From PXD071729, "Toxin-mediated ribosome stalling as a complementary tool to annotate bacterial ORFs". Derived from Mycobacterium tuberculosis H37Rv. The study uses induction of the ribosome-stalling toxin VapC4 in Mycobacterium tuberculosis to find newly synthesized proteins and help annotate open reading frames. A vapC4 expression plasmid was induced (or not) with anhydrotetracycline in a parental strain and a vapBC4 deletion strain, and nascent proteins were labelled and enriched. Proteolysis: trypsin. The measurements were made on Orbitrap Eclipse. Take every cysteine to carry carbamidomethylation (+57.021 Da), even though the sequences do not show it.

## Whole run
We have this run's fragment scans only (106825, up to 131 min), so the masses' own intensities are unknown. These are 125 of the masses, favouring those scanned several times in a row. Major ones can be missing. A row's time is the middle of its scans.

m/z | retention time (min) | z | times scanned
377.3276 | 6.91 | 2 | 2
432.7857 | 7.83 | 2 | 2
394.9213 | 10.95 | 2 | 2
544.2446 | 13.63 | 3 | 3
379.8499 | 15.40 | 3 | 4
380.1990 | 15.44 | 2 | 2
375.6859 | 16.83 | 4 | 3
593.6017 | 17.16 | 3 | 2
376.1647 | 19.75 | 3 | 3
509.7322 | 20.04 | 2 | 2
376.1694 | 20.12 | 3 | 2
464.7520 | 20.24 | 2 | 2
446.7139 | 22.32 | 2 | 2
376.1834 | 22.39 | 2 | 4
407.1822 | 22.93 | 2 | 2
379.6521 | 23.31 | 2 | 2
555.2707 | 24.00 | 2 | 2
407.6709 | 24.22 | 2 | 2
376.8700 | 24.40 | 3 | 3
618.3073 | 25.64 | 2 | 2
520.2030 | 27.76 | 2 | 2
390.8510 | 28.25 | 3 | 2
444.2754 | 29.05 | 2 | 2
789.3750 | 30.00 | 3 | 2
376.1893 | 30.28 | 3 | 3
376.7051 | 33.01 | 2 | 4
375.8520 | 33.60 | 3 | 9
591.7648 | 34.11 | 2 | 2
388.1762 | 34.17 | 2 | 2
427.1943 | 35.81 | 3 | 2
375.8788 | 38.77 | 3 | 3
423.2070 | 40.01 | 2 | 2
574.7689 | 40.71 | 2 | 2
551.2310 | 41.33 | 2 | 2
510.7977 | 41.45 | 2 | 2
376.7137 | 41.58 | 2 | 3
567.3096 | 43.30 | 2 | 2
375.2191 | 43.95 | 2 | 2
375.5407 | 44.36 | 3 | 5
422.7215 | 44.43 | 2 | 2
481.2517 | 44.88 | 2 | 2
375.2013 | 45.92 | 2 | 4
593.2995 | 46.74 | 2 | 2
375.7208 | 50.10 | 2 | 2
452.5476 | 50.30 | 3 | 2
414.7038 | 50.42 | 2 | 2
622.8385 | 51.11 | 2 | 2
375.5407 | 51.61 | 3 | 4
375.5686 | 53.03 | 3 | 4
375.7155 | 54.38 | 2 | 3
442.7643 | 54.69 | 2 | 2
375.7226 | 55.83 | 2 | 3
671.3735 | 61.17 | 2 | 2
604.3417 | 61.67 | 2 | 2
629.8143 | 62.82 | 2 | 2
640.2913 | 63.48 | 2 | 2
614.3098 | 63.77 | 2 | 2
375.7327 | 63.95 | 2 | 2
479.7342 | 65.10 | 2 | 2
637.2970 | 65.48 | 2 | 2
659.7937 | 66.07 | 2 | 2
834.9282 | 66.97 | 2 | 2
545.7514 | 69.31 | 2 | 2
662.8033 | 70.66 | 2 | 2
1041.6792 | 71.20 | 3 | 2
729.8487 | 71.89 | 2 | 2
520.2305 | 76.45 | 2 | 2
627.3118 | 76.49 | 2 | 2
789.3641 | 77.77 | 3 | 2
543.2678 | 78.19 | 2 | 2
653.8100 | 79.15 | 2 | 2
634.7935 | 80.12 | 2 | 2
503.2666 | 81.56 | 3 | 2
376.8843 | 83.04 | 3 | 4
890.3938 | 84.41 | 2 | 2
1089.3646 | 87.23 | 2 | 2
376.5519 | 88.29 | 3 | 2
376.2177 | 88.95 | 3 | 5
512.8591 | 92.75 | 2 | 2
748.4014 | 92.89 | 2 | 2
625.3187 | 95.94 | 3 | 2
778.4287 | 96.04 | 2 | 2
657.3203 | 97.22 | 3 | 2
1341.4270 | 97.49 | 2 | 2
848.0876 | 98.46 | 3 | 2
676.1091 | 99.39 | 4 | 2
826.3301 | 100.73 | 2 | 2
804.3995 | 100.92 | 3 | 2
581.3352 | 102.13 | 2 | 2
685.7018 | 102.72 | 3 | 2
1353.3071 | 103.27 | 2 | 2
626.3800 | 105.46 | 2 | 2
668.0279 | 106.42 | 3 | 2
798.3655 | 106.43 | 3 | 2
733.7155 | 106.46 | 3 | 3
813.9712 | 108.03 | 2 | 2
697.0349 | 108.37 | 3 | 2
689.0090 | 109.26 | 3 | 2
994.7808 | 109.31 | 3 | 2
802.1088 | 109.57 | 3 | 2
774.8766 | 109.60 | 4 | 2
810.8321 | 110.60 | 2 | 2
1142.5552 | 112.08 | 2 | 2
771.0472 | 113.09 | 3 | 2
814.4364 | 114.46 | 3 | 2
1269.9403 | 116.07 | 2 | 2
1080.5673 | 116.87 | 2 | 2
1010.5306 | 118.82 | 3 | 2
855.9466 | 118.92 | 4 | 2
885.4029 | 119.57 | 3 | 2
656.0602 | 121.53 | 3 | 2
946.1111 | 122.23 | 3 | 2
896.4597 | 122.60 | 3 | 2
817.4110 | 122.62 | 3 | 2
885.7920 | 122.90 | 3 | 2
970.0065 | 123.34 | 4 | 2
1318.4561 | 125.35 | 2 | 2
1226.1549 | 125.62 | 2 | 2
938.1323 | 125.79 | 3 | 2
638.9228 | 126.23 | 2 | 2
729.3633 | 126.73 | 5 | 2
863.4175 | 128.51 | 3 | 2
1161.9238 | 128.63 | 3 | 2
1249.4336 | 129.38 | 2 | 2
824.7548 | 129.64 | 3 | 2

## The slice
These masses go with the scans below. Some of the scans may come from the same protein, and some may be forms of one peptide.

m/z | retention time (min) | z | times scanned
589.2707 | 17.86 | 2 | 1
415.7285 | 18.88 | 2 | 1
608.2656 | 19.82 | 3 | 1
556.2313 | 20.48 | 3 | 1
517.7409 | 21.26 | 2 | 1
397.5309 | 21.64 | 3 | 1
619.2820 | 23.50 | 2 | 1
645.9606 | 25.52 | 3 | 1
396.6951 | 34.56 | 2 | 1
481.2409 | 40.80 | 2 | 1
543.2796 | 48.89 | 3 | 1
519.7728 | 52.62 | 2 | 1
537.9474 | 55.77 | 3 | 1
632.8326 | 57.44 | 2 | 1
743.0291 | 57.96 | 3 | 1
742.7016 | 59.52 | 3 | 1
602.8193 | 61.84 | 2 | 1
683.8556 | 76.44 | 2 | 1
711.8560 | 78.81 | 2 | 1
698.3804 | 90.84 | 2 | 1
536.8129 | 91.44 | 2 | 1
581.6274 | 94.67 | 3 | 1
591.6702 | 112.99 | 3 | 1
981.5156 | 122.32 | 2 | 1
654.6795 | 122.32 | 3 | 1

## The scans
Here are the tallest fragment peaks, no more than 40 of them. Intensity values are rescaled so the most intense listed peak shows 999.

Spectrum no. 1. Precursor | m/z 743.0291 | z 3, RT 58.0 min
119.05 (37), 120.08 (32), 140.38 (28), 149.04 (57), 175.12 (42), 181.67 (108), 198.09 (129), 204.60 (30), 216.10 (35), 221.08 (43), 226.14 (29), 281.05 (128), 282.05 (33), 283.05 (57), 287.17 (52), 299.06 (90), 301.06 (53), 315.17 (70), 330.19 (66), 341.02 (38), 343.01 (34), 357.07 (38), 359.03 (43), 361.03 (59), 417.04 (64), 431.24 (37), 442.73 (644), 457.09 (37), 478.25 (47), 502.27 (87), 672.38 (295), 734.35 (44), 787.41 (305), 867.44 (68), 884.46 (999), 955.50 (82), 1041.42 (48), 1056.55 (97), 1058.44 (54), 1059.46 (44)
Shortlist:
#1 GSAVNQDGASNGLTAPN(deam)GLAQQR: 99%
Protein: Type I polyketide synthase (J8J21_07430, A0ABD4PX19)
Annotation:
  175.12 y1+
  198.09 b3-H2O+
  216.10 b3+
  287.17 a4+
  315.17 b4+
  431.24 y3+
  442.73 y8++
  478.25 y9++
  502.27 y4+
  672.38 y6+
  787.41 y7+
  867.44 y8-NH3+
  884.46 y8+
  955.50 y9+
  1041.42 b12-NH3+
  1056.55 y10+
  1058.44 b12+

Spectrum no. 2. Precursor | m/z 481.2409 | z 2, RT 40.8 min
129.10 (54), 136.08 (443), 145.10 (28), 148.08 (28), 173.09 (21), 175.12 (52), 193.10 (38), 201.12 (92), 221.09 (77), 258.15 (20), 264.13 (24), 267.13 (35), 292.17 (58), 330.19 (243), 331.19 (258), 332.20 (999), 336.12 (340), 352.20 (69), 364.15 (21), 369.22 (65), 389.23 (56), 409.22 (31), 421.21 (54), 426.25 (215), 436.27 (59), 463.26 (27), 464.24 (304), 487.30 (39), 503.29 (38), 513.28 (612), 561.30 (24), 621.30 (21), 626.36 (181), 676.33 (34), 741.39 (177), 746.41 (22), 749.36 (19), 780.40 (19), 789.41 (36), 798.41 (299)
Shortlist:
#1 YGDISGPPR: 99%
Protein: DUF3000 domain-containing protein (DKC2_2820, A0AAQ2U510)
Annotation:
  136.08 Y immonium
  175.12 y1+
  193.10 a2+
  201.12 int. IS
  221.09 b2+
  258.15 int. ISG
  336.12 b3+
  352.20 y3-NH3+
  369.22 y3+
  409.22 y4-NH3+
  426.25 y4+
  513.28 y5+
  626.36 y6+
  741.39 y7+
  780.40 y8-H2O+
  798.41 y8+

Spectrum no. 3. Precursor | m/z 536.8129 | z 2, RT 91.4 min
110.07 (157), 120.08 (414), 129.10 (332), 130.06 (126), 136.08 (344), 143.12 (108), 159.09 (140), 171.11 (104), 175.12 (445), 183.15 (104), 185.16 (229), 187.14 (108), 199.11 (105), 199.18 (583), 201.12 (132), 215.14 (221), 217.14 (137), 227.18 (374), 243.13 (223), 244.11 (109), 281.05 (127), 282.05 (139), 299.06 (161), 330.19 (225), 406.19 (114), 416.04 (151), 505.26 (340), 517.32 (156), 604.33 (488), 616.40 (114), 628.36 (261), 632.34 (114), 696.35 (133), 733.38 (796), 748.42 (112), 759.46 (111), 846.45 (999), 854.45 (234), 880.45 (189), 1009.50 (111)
Shortlist:
#1 LLLEVVCAR: 99%
Protein: DNA polymerase III subunit gamma/tau (dnaX, P9WNT9)
Annotation:
  175.12 y1+
  199.18 a2+
  215.14 int. LE-CO
  227.18 b2+
  243.13 int. LE
  406.19 y3+
  505.26 y4+
  604.33 y5+
  733.38 y6+
  846.45 y7+

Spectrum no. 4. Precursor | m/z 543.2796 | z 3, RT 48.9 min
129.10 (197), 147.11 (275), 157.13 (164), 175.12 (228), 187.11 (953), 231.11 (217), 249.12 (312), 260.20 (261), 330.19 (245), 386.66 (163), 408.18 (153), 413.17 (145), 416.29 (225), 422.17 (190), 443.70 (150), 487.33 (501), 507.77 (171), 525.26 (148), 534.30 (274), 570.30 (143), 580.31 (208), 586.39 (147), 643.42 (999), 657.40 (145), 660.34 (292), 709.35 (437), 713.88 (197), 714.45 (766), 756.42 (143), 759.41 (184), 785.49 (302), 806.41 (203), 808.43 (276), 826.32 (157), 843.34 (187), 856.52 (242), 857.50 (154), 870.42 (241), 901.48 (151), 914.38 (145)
Shortlist:
#1 SNM(ox)GHTQAAAGVAGVIK: 99%
Protein: Type I polyketide synthase (J8J21_07430, A0ABD4PX19) (or a close relative)
Annotation:
  129.10 y1-H2O+
  147.11 y1+
  260.20 y2+
  386.66 b7++
  413.17 b8-H2O++
  416.29 y4+
  422.17 b8++
  487.33 y5+
  586.39 y6+
  643.42 y7+
  713.88 y15++
  714.45 y8+
  785.49 y9+
  826.32 b8-NH3+
  843.34 b8+
  856.52 y10+
  914.38 b9+

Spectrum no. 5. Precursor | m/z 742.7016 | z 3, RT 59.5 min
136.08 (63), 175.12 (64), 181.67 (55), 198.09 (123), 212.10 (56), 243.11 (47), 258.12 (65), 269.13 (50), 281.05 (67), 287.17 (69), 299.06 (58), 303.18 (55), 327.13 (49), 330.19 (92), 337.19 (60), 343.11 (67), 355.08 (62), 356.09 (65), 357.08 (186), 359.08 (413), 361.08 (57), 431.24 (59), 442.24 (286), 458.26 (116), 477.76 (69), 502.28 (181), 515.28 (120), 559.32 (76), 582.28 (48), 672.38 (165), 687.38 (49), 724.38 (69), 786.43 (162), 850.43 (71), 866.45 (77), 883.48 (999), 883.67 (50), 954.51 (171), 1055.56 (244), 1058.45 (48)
Against scan 1, this peptide measures about 0.98 Da lighter. Shared peaks include that scan's b12+, y1+, y3+, y4+ and y6+. Moved by the same mass, divided by the ion's charge: that scan's y7+ to 786.43, y8+ to 883.48, y8++ to 442.24, y9+ to 954.51, y9++ to 477.76.
Shortlist:
#1 GSAVNQDGASNGLTAPNGLAQQR: 90%
Protein: Type I polyketide synthase (J8J21_07430, A0ABD4PX19)
Annotation:
  175.12 y1+
  198.09 b3-H2O+
  212.10 int. PN
  243.11 int. NQ
  269.13 int. PNG
  303.18 y2+
  431.24 y3+
  442.24 y8++
  477.76 y9++
  502.28 y4+
  672.38 y6+
  786.43 y7+
  866.45 y8-NH3+
  883.48 y8+
  954.51 y9+
  1055.56 y10+
  1058.45 b12+

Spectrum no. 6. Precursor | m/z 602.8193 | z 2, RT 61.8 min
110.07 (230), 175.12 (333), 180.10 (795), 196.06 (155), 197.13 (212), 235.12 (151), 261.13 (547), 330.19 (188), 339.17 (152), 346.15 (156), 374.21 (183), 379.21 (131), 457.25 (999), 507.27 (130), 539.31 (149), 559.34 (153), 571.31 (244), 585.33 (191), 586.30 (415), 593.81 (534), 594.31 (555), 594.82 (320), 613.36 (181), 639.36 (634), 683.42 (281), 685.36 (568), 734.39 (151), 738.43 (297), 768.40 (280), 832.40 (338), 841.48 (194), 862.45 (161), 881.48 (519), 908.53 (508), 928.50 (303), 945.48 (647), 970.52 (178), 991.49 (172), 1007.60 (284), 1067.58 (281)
Shortlist:
#1 HPELDVIPER: 99%
Protein: DUF3000 domain-containing protein (DKC2_2820, A0AAQ2U510)
Annotation:
  110.07 H immonium
  175.12 y1+
  235.12 b2+
  346.15 b3-H2O+
  593.81 precursor-H2O++
  594.31 precursor-NH3++
  613.36 y5+
  841.48 y7+
  970.52 y8+
  1067.58 y9+
Likely also present: LM(ox)LM(ox)VEPGAGR [z=2] - b2+ 261.13, b3+ 374.21, y5+ 457.25, y6+ 586.30, y7+ 685.36, y8+ 832.40, y9+ 945.48

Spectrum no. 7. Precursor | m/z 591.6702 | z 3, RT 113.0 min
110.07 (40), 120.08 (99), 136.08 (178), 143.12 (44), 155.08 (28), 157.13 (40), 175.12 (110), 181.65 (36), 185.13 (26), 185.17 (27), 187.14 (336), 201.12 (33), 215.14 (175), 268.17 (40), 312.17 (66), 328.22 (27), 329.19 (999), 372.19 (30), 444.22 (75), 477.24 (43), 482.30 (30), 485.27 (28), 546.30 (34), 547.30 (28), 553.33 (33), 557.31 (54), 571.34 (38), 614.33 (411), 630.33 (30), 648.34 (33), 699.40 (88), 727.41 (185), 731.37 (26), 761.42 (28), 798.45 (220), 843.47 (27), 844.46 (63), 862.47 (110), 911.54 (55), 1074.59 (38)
Shortlist:
#1 TLITAAQYLALGIDPGR: 99%
Protein: Tryptophan--tRNA ligase (trpS, P9WFT3)
Annotation:
  136.08 Y immonium
  155.08 int. PG
  157.13 int. LA-CO
  175.12 y1+
  185.13 int. LA
  187.14 a2+
  215.14 b2+
  312.17 y3-NH3+
  328.22 b3+
  329.19 y3+
  372.19 int. TAAQ
  444.22 y4+
  482.30 b5-H2O+
  553.33 b6-H2O+
  557.31 y5+
  571.34 b6+
  614.33 y6+
  699.40 b7+
  727.41 y7+
  798.45 y8+
  844.46 b8-H2O+
  862.47 b8+
  911.54 y9+
  1074.59 y10+

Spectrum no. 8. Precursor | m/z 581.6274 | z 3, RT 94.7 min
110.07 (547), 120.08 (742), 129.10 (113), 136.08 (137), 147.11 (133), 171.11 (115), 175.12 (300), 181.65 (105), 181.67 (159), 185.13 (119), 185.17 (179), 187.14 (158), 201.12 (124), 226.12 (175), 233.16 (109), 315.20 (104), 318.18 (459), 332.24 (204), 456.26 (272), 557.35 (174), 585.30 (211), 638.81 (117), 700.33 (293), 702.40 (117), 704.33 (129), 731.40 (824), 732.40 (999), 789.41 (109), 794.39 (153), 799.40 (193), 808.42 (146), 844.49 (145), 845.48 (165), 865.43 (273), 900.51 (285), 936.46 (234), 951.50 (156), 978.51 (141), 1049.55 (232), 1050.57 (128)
Shortlist:
#1 HGVMPATLHVDEPSPR: 90%
Protein: Type I polyketide synthase (J8J21_07430, A0ABD4PX19)
Annotation:
  110.07 H immonium
  175.12 y1+
  456.26 y4+
  585.30 y5+
  700.33 y6+
  789.41 b8-H2O+
  799.40 y7+
  936.46 y8+
  1049.55 y9+

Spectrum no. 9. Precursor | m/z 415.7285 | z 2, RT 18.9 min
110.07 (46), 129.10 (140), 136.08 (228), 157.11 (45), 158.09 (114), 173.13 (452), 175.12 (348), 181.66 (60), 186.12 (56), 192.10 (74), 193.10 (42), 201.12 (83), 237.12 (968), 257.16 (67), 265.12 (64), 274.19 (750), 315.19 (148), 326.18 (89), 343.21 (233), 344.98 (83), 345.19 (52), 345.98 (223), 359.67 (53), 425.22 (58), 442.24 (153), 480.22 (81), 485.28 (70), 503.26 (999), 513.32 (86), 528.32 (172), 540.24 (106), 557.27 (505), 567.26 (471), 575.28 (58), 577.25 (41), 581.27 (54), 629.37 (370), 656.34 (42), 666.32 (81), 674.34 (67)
Shortlist:
#1 RVADDVR: 99%
Protein: 5-formyltetrahydrofolate cyclo-ligase (Rv0992c, O05575)
Annotation:
  157.11 y1-H2O+
  158.09 y1-NH3+
  175.12 y1+
  257.16 y2-NH3+
  274.19 y2+
  425.22 b4-NH3+
  442.24 b4+
  540.24 b5-NH3+
  557.27 b5+
  575.28 y5+
  656.34 b6+
  674.34 y6+

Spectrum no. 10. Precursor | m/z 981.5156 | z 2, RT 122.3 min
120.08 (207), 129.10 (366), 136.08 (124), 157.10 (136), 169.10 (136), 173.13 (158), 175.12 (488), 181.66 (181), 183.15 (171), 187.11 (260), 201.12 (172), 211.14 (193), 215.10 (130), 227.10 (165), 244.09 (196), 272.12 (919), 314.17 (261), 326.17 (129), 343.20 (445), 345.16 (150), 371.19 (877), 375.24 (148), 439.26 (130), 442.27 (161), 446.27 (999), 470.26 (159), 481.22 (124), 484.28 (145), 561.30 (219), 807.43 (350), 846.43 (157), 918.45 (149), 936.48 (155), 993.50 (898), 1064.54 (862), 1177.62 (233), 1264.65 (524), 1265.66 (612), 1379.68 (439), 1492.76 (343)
Shortlist:
#1 GVDVVLDSLAGEFVDASLR: 99%
Protein: Type I polyketide synthase (J8J21_07430, A0ABD4PX19)
Annotation:
  120.08 F immonium
  129.10 a2+
  157.10 b2+
  173.13 int. SL-CO
  175.12 y1+
  187.11 int. VD-CO
  201.12 int. SL
  215.10 int. VD
  272.12 b3+
  314.17 int. VDV
  343.20 a4+
  371.19 b4+
  375.24 y3+
  442.27 a5+
  446.27 y4+
  470.26 b5+
  561.30 y5+
  807.43 y7+
  936.48 y8+
  993.50 y9+
  1064.54 y10+
  1177.62 y11+
  1264.65 y12+
  1265.66 y12+ iso1
  1379.68 y13+
  1492.76 y14+

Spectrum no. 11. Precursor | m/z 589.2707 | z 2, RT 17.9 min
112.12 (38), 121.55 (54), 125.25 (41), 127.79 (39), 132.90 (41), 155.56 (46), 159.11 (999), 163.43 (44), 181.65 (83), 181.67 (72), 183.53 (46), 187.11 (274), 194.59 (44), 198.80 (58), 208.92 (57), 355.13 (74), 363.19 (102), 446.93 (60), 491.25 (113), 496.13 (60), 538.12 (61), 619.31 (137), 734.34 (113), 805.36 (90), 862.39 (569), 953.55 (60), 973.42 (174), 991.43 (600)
Shortlist:
#1 SVEGADQQSEK: 99%
Protein: Type I polyketide synthase (J8J21_07430, A0ABD4PX19)
Annotation:
  159.11 a2+
  187.11 b2+
  363.19 y3+
  491.25 y4+
  619.31 y5+
  734.34 y6+
  805.36 y7+
  862.39 y8+
  973.42 y9-H2O+
  991.43 y9+

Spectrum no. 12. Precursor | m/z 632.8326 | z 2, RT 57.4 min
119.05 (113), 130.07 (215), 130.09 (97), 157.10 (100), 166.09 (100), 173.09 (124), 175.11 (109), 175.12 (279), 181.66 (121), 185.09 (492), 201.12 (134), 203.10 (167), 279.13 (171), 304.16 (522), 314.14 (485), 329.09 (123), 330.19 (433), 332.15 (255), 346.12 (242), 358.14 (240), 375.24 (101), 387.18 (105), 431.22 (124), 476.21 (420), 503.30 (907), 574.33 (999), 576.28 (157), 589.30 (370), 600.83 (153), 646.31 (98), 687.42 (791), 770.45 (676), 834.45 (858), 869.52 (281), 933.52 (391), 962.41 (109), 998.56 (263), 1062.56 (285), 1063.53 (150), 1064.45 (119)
Shortlist:
#1 TTEVM(ox)LAGATVR: 99%
Protein: DNA polymerase III subunit gamma/tau (dnaX, P9WNT9)
Annotation:
  173.09 int. AT
  175.11 a2+
  175.12 y1+
  185.09 b2-H2O+
  201.12 int. TV
  203.10 b2+
  314.14 b3-H2O+
  332.15 b3+
  375.24 y3+
  431.22 b4+
  503.30 y5+
  574.33 y6+
  600.83 precursor-CH4SO++
  687.42 y7+
  770.45 y8-CH4SO+
  834.45 y8+
  869.52 y9-CH4SO+
  933.52 y9+
  998.56 y10-CH4SO+
  1062.56 y10+

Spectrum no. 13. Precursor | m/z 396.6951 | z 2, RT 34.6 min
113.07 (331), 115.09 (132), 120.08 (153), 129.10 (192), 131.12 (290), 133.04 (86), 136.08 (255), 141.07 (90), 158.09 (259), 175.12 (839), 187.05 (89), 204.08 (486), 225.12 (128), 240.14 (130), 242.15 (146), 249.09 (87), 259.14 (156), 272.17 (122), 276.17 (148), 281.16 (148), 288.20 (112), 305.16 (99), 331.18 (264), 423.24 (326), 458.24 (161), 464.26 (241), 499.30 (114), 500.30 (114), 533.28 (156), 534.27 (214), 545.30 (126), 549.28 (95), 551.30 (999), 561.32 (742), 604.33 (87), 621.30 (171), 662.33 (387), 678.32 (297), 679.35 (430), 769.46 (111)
Shortlist:
#1 CAPAAFR: 95%
Protein: Type I polyketide synthase (J8J21_07430, A0ABD4PX19)
Annotation:
  120.08 F immonium
  133.04 a1+
  158.09 y1-NH3+
  175.12 y1+
  204.08 a2+
  240.14 int. APA
  281.16 y5++
  305.16 y2-NH3+
  464.26 y4+
  561.32 y5+

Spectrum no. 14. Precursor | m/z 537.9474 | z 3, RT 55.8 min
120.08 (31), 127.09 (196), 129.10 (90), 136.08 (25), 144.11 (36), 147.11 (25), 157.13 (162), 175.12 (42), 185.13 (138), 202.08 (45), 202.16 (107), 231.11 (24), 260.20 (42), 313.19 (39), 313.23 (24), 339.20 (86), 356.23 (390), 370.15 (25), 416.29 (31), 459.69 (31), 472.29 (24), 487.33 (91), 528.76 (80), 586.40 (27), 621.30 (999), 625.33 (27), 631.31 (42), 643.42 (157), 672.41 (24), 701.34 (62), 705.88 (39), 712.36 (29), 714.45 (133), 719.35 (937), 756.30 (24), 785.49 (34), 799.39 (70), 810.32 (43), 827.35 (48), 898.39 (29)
Relative to scan 4, this peptide measures about 16.00 Da lighter. Shared peaks include that scan's y1+, y2+, y4+, y5+, y6+, y7+, y8+ and y9+. Shifted by that mass, divided by the ion's charge: that scan's b8+ to 827.35, b9+ to 898.39, y15++ to 705.88.
Shortlist:
#1 SNMGHTQAAAGVAGVIK: 99%
Protein: Type I polyketide synthase (J8J21_07430, A0ABD4PX19) (or a close relative)
Annotation:
  129.10 y1-H2O+
  147.11 y1+
  202.08 b2+
  260.20 y2+
  370.15 b7-NH3++
  416.29 y4+
  487.33 y5+
  586.40 y6+
  643.42 y7+
  705.88 y15++
  714.45 y8+
  756.30 b7+
  785.49 y9+
  810.32 b8-NH3+
  827.35 b8+
  898.39 b9+

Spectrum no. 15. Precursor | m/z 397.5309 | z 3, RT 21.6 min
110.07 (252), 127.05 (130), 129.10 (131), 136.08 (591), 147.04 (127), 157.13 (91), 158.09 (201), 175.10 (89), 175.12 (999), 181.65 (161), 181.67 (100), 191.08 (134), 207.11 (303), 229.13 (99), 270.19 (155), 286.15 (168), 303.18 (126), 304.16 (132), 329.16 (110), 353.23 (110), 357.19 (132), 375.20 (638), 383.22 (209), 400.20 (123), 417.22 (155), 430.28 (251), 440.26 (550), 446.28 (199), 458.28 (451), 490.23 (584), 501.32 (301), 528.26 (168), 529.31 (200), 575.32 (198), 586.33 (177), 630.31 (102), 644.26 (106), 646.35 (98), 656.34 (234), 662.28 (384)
Shortlist:
#1 RLTSAGDDAER: 99%
Protein: DUF3000 domain-containing protein (DKC2_2820, A0AAQ2U510)
Annotation:
  158.09 y1-NH3+
  175.12 y1+
  270.19 b2+
  286.15 y2-H2O+
  304.16 y2+
  353.23 b3-H2O+
  357.19 y3-H2O+
  375.20 y3+
  430.28 a4+
  440.26 b4-H2O+
  458.28 b4+
  490.23 y4+
  501.32 a5+
  529.31 b5+
  586.33 b6+
  644.26 y6-H2O+
  662.28 y6+

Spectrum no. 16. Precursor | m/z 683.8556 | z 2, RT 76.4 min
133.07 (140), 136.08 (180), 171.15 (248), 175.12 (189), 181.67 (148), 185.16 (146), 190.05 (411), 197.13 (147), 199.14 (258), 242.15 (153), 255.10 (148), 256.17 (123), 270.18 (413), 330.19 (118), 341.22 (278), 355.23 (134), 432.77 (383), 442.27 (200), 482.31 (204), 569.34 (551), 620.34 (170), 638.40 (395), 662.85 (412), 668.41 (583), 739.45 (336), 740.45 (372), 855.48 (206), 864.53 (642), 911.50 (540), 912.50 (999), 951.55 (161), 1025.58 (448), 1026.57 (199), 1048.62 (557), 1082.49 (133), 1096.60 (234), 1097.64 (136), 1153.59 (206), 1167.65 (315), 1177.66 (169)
Shortlist:
#1 (ac)-M(ox)EPSPVVSPLPR: 99%
Protein: Probable conserved membrane protein (Rv1624c, O06141)
Annotation:
  175.12 y1+
  190.05 b1+
  255.10 b2-CH4SO+
  432.77 y8++
  482.31 y4+
  569.34 y5+
  668.41 y6+
  864.53 y8+
  951.55 y9+
  1048.62 y10+
  1177.66 y11+
Likely also present: VVAALGDTPVPVAR [z=2] - b2+ 199.14, b3+ 270.18, b4+ 341.22, y6+ 638.40, y7+ 739.45, y9+ 911.50

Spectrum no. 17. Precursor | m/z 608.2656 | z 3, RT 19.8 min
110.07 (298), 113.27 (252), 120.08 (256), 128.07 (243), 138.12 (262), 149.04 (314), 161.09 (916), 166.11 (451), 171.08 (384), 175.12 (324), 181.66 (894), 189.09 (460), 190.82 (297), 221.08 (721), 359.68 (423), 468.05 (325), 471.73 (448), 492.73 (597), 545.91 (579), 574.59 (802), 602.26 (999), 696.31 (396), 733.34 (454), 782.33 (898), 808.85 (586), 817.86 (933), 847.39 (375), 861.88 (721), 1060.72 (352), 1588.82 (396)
Shortlist:
#1 TSAGDDAERSDEEERR: 90%
Protein: DUF3000 domain-containing protein (DKC2_2820, A0AAQ2U510)
Annotation:
  161.09 a2+
  166.11 y2++
  171.08 b2-H2O+
  175.12 y1+
  189.09 b2+
  359.68 y5++
  574.59 y15+++
  602.26 precursor-H2O+++
  696.31 y11++
  782.33 y13++
  808.85 y14-H2O++
  817.86 y14++

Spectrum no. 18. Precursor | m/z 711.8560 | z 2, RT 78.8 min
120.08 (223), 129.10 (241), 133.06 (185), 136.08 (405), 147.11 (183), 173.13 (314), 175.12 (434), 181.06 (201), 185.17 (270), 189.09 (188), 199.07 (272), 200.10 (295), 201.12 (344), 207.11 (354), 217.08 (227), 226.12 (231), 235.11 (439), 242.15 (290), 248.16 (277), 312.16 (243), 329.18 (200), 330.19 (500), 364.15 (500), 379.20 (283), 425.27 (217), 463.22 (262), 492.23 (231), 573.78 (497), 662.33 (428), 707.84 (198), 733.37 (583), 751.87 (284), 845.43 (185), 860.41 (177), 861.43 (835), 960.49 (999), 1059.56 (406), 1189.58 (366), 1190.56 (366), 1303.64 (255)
Shortlist:
#1 YAEVVQAGLGEMR: 99%
Protein: DNA polymerase III subunit gamma/tau (dnaX, P9WNT9)
Annotation:
  136.08 Y immonium
  175.12 y1+
  200.10 int. QA
  207.11 a2+
  235.11 b2+
  242.15 int. AGL
  364.15 b3+
  463.22 b4+
  492.23 y4+
  662.33 y6+
  733.37 y7+
  861.43 y8+
  960.49 y9+
  1059.56 y10+

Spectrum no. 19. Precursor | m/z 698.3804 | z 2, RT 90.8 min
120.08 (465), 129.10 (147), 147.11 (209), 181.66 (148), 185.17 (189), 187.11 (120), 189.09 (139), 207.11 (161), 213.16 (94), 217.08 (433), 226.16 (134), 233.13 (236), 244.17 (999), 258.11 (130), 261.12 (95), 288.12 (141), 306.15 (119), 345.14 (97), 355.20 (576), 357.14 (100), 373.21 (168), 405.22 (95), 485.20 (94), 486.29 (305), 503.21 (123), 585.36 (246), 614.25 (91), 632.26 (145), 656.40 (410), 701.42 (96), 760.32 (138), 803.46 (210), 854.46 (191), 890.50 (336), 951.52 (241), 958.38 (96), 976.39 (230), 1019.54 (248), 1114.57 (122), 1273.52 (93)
Shortlist:
#1 LAPYSYALGAEIK: 90%
Protein: DUF3000 domain-containing protein (DKC2_2820, A0AAQ2U510)
Annotation:
  129.10 y1-H2O+
  147.11 y1+
  701.42 y7+
  951.52 y9+
  1114.57 y10+
Likely also present: TDASQEQTDVESFAVLEPK [z=3] - b2+ 217.08, y2+ 244.17, b3+ 288.12, y3+ 373.21, y4+ 486.29, b5+ 503.21, y5+ 585.36, b6+ 632.26, y6+ 656.40, b7+ 760.32, y7+ 803.46, y8+ 890.50, b9+ 976.39, y9+ 1019.54

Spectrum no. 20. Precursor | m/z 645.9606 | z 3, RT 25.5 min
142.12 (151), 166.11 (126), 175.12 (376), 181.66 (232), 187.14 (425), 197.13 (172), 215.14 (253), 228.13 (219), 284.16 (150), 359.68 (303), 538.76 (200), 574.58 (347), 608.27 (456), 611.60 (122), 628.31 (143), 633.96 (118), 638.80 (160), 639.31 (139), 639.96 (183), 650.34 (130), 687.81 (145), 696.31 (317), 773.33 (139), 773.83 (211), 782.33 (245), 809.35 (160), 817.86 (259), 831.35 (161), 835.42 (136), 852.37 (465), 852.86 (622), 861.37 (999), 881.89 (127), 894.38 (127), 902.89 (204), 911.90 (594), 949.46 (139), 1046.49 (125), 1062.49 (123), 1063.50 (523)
Compared with scan 17, the neutral mass is about 113.09 Da heavier. Recurring here: that scan's y1+, y2++, y5++, y11++, y13++, y14++ and y15+++.
Shortlist:
#1 LTSAGDDAERSDEEERR: 99%
Protein: DUF3000 domain-containing protein (DKC2_2820, A0AAQ2U510)
Annotation:
  166.11 y2++
  175.12 y1+
  187.14 a2+
  197.13 b2-H2O+
  215.14 b2+
  284.16 b3-H2O+
  359.68 y5++
  538.76 y8++
  574.58 y15+++
  608.27 y16+++
  638.80 y10++
  639.96 precursor-H2O+++
  696.31 y11++
  773.33 y13-H2O++
  773.83 y13-NH3++
  782.33 y13++
  817.86 y14++
  852.37 y15-H2O++
  852.86 y15-NH3++
  861.37 y15++
  902.89 y16-H2O++
  911.90 y16++

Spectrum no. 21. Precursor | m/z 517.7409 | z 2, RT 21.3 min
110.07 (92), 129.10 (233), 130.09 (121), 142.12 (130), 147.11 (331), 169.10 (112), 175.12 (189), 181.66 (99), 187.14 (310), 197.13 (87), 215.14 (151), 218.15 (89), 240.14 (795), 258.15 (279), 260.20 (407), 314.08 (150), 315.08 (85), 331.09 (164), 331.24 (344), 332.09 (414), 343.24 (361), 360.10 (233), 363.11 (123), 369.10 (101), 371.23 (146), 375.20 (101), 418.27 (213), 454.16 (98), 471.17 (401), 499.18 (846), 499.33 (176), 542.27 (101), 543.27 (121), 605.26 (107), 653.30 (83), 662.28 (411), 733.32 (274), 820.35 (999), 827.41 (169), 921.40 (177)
Compared with scan 15, the neutral mass is about 156.10 Da lighter. The peaks in common include that scan's y1+, y3+ and y6+.
Shortlist:
#1 LTSAGDDAER: 99%
Protein: DUF3000 domain-containing protein (DKC2_2820, A0AAQ2U510)
Annotation:
  175.12 y1+
  187.14 a2+
  197.13 b2-H2O+
  215.14 b2+
  375.20 y3+
  605.26 y5+
  662.28 y6+
  733.32 y7+
  820.35 y8+
  921.40 y9+

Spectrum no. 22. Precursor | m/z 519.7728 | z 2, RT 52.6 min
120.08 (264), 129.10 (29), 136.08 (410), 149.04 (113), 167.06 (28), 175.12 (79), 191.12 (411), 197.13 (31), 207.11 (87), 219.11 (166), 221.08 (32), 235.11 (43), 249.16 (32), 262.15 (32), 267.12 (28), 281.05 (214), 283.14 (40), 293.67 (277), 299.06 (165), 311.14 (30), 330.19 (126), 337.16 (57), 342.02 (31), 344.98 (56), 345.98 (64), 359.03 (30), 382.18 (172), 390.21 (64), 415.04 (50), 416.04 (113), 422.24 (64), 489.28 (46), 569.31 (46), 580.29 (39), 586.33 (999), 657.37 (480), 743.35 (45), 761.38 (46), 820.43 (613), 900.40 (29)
Shortlist:
#1 AFYAPVQSR: 99%
Protein: DNA polymerase III subunit gamma/tau (dnaX, P9WNT9)
Annotation:
  120.08 F immonium
  136.08 Y immonium
  175.12 y1+
  191.12 a2+
  197.13 int. PV
  207.11 int. YA-CO
  219.11 b2+
  235.11 int. YA
  262.15 y2+
  283.14 int. FY-CO
  293.67 y5++
  311.14 int. FY
  382.18 b3+
  390.21 y3+
  489.28 y4+
  569.31 y5-NH3+
  586.33 y5+
  657.37 y6+
  820.43 y7+

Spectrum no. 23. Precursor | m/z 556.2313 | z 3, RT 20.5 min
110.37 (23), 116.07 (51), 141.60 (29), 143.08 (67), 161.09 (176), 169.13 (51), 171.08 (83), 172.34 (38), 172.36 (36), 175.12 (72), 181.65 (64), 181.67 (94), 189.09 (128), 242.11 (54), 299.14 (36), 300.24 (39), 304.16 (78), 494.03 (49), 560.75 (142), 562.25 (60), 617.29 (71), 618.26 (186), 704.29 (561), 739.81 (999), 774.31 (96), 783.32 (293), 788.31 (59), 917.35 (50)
Relative to scan 17, this peptide measures about 156.10 Da lighter. The peaks in common include that scan's b2+ and y1+. Shifted by that mass, divided by the ion's charge: that scan's y11++ to 618.26 (y10++ here), y13++ to 704.29 (y12++ here), y14++ to 739.81 (y13++ here).
Shortlist:
#1 TSAGDDAERSDEEER: 99%
Protein: DUF3000 domain-containing protein (DKC2_2820, A0AAQ2U510)
Annotation:
  161.09 a2+
  171.08 b2-H2O+
  175.12 y1+
  189.09 b2+
  242.11 b3-H2O+
  304.16 y2+
  560.75 y9++
  562.25 y4+
  618.26 y10++
  704.29 y12++
  739.81 y13++
  774.31 y14-H2O++
  783.32 y14++

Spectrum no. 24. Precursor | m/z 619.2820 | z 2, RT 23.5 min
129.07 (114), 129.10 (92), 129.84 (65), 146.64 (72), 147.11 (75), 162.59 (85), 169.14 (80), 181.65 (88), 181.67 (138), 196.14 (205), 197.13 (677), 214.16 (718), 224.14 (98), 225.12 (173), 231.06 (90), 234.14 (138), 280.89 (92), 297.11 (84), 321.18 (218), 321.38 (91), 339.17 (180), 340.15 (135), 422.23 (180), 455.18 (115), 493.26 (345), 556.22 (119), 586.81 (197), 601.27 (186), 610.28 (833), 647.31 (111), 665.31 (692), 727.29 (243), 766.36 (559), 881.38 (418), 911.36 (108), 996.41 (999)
Shortlist:
#1 QIDDTGDATSSK: 99%
Protein: Type I polyketide synthase (J8J21_07430, A0ABD4PX19)
Annotation:
  129.10 y1-H2O+
  147.11 y1+
  214.16 a2+
  224.14 b2-H2O+
  225.12 b2-NH3+
  231.06 int. DD
  234.14 y2+
  321.18 y3+
  339.17 b3-H2O+
  340.15 b3-NH3+
  422.23 y4+
  455.18 b4-NH3+
  493.26 y5+
  556.22 b5-NH3+
  610.28 precursor-H2O++
  647.31 y7-H2O+
  665.31 y7+
  727.29 b7-H2O+
  766.36 y8+
  881.38 y9+
  996.41 y10+

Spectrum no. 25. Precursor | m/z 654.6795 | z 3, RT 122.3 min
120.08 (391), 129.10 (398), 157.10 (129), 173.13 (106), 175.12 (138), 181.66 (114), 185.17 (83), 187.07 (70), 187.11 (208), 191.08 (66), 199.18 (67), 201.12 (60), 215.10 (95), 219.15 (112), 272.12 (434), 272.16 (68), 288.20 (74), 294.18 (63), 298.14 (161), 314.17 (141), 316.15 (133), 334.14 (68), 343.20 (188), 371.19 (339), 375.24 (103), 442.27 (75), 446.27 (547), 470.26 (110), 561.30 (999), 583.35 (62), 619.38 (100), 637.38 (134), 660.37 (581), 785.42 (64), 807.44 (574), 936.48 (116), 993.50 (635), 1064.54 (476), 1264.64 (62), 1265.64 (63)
The same neutral mass as scan 10, in a different charge state and at about the same time. Shared peaks include scan 10's y1+, y3+, y4+, y5+, y7+, y8+, y9+ and y10+.
Shortlist:
#1 GVDVVLDSLAGEFVDASLR: 99%
Protein: Type I polyketide synthase (J8J21_07430, A0ABD4PX19)
Annotation:
  120.08 F immonium
  129.10 a2+
  157.10 b2+
  173.13 int. SL-CO
  175.12 y1+
  187.07 int. GE
  187.11 int. VD-CO
  201.12 int. SL
  215.10 int. VD
  272.12 b3+
  272.16 int. SLA
  288.20 y2+
  298.14 int. LDS-H2O
  314.17 int. VDV
  316.15 int. LDS
  334.14 int. GEF
  343.20 a4+
  371.19 b4+
  375.24 y3+
  442.27 a5+
  446.27 y4+
  470.26 b5+
  561.30 y5+
  660.37 y6+
  807.44 y7+
  936.48 y8+
  993.50 y9+
  1064.54 y10+

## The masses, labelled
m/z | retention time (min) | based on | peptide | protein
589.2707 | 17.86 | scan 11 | SVEGADQQSEK | Type I polyketide synthase (A0ABD4PX19)
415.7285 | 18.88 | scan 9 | RVADDVR | 5-formyltetrahydrofolate cyclo-ligase (O05575)
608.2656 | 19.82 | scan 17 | TSAGDDAERSDEEERR | DUF3000 domain-containing protein (A0AAQ2U510)
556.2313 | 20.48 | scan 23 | TSAGDDAERSDEEER | DUF3000 domain-containing protein (A0AAQ2U510)
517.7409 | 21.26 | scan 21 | LTSAGDDAER | DUF3000 domain-containing protein (A0AAQ2U510)
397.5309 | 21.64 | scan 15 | RLTSAGDDAER | DUF3000 domain-containing protein (A0AAQ2U510)
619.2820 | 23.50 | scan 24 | QIDDTGDATSSK | Type I polyketide synthase (A0ABD4PX19)
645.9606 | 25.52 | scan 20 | LTSAGDDAERSDEEERR | DUF3000 domain-containing protein (A0AAQ2U510)
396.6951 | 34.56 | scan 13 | CAPAAFR | Type I polyketide synthase (A0ABD4PX19)
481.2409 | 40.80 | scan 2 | YGDISGPPR | DUF3000 domain-containing protein (A0AAQ2U510)
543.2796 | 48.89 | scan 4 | SNM(ox)GHTQAAAGVAGVIK | Type I polyketide synthase (A0ABD4PX19) (or a close relative)
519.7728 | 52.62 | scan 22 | AFYAPVQSR | dnaX
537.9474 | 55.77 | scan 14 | SNMGHTQAAAGVAGVIK | Type I polyketide synthase (A0ABD4PX19) (or a close relative)
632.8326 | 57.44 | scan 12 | TTEVM(ox)LAGATVR | dnaX
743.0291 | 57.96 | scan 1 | GSAVNQDGASNGLTAPN(deam)GLAQQR | Type I polyketide synthase (A0ABD4PX19)
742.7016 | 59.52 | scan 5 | GSAVNQDGASNGLTAPNGLAQQR | Type I polyketide synthase (A0ABD4PX19)
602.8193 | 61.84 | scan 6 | HPELDVIPER | DUF3000 domain-containing protein (A0AAQ2U510)
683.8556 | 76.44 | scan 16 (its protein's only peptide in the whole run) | (ac)-M(ox)EPSPVVSPLPR | Probable conserved membrane protein (O06141) (rests on one peptide)
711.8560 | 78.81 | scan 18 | YAEVVQAGLGEMR | dnaX
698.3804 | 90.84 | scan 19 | LAPYSYALGAEIK | DUF3000 domain-containing protein (A0AAQ2U510)
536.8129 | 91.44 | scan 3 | LLLEVVCAR | dnaX
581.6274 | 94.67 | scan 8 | HGVMPATLHVDEPSPR | Type I polyketide synthase (A0ABD4PX19)
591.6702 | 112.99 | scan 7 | TLITAAQYLALGIDPGR | trpS
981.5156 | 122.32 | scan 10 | GVDVVLDSLAGEFVDASLR | Type I polyketide synthase (A0ABD4PX19)
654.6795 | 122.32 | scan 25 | GVDVVLDSLAGEFVDASLR | Type I polyketide synthase (A0ABD4PX19)

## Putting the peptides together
- Scans 1, 4, 5, 8, 10, 11, 13, 14, 24 and 25: 7 peptides of Type I polyketide synthase (J8J21_07430, A0ABD4PX19). These scans cover residues 2-12, 300-322, 380-396, 403-418, 1597-1615, 1687-1693 and 1977-1988 of its 2107 residues. 1 of the peptides could also come from a close relative.
- Scans 2, 6, 15, 17, 19, 20, 21 and 23: 8 peptides of DUF3000 domain-containing protein (DKC2_2820, A0AAQ2U510). These scans cover residues 2-34, 121-143 and 222-230 of its 278 residues.
- Scans 3, 12, 18 and 22: 4 peptides of DNA polymerase III subunit gamma/tau (dnaX, P9WNT9). These scans cover residues 110-118, 332-344, 351-359 and 446-457 of its 578 residues.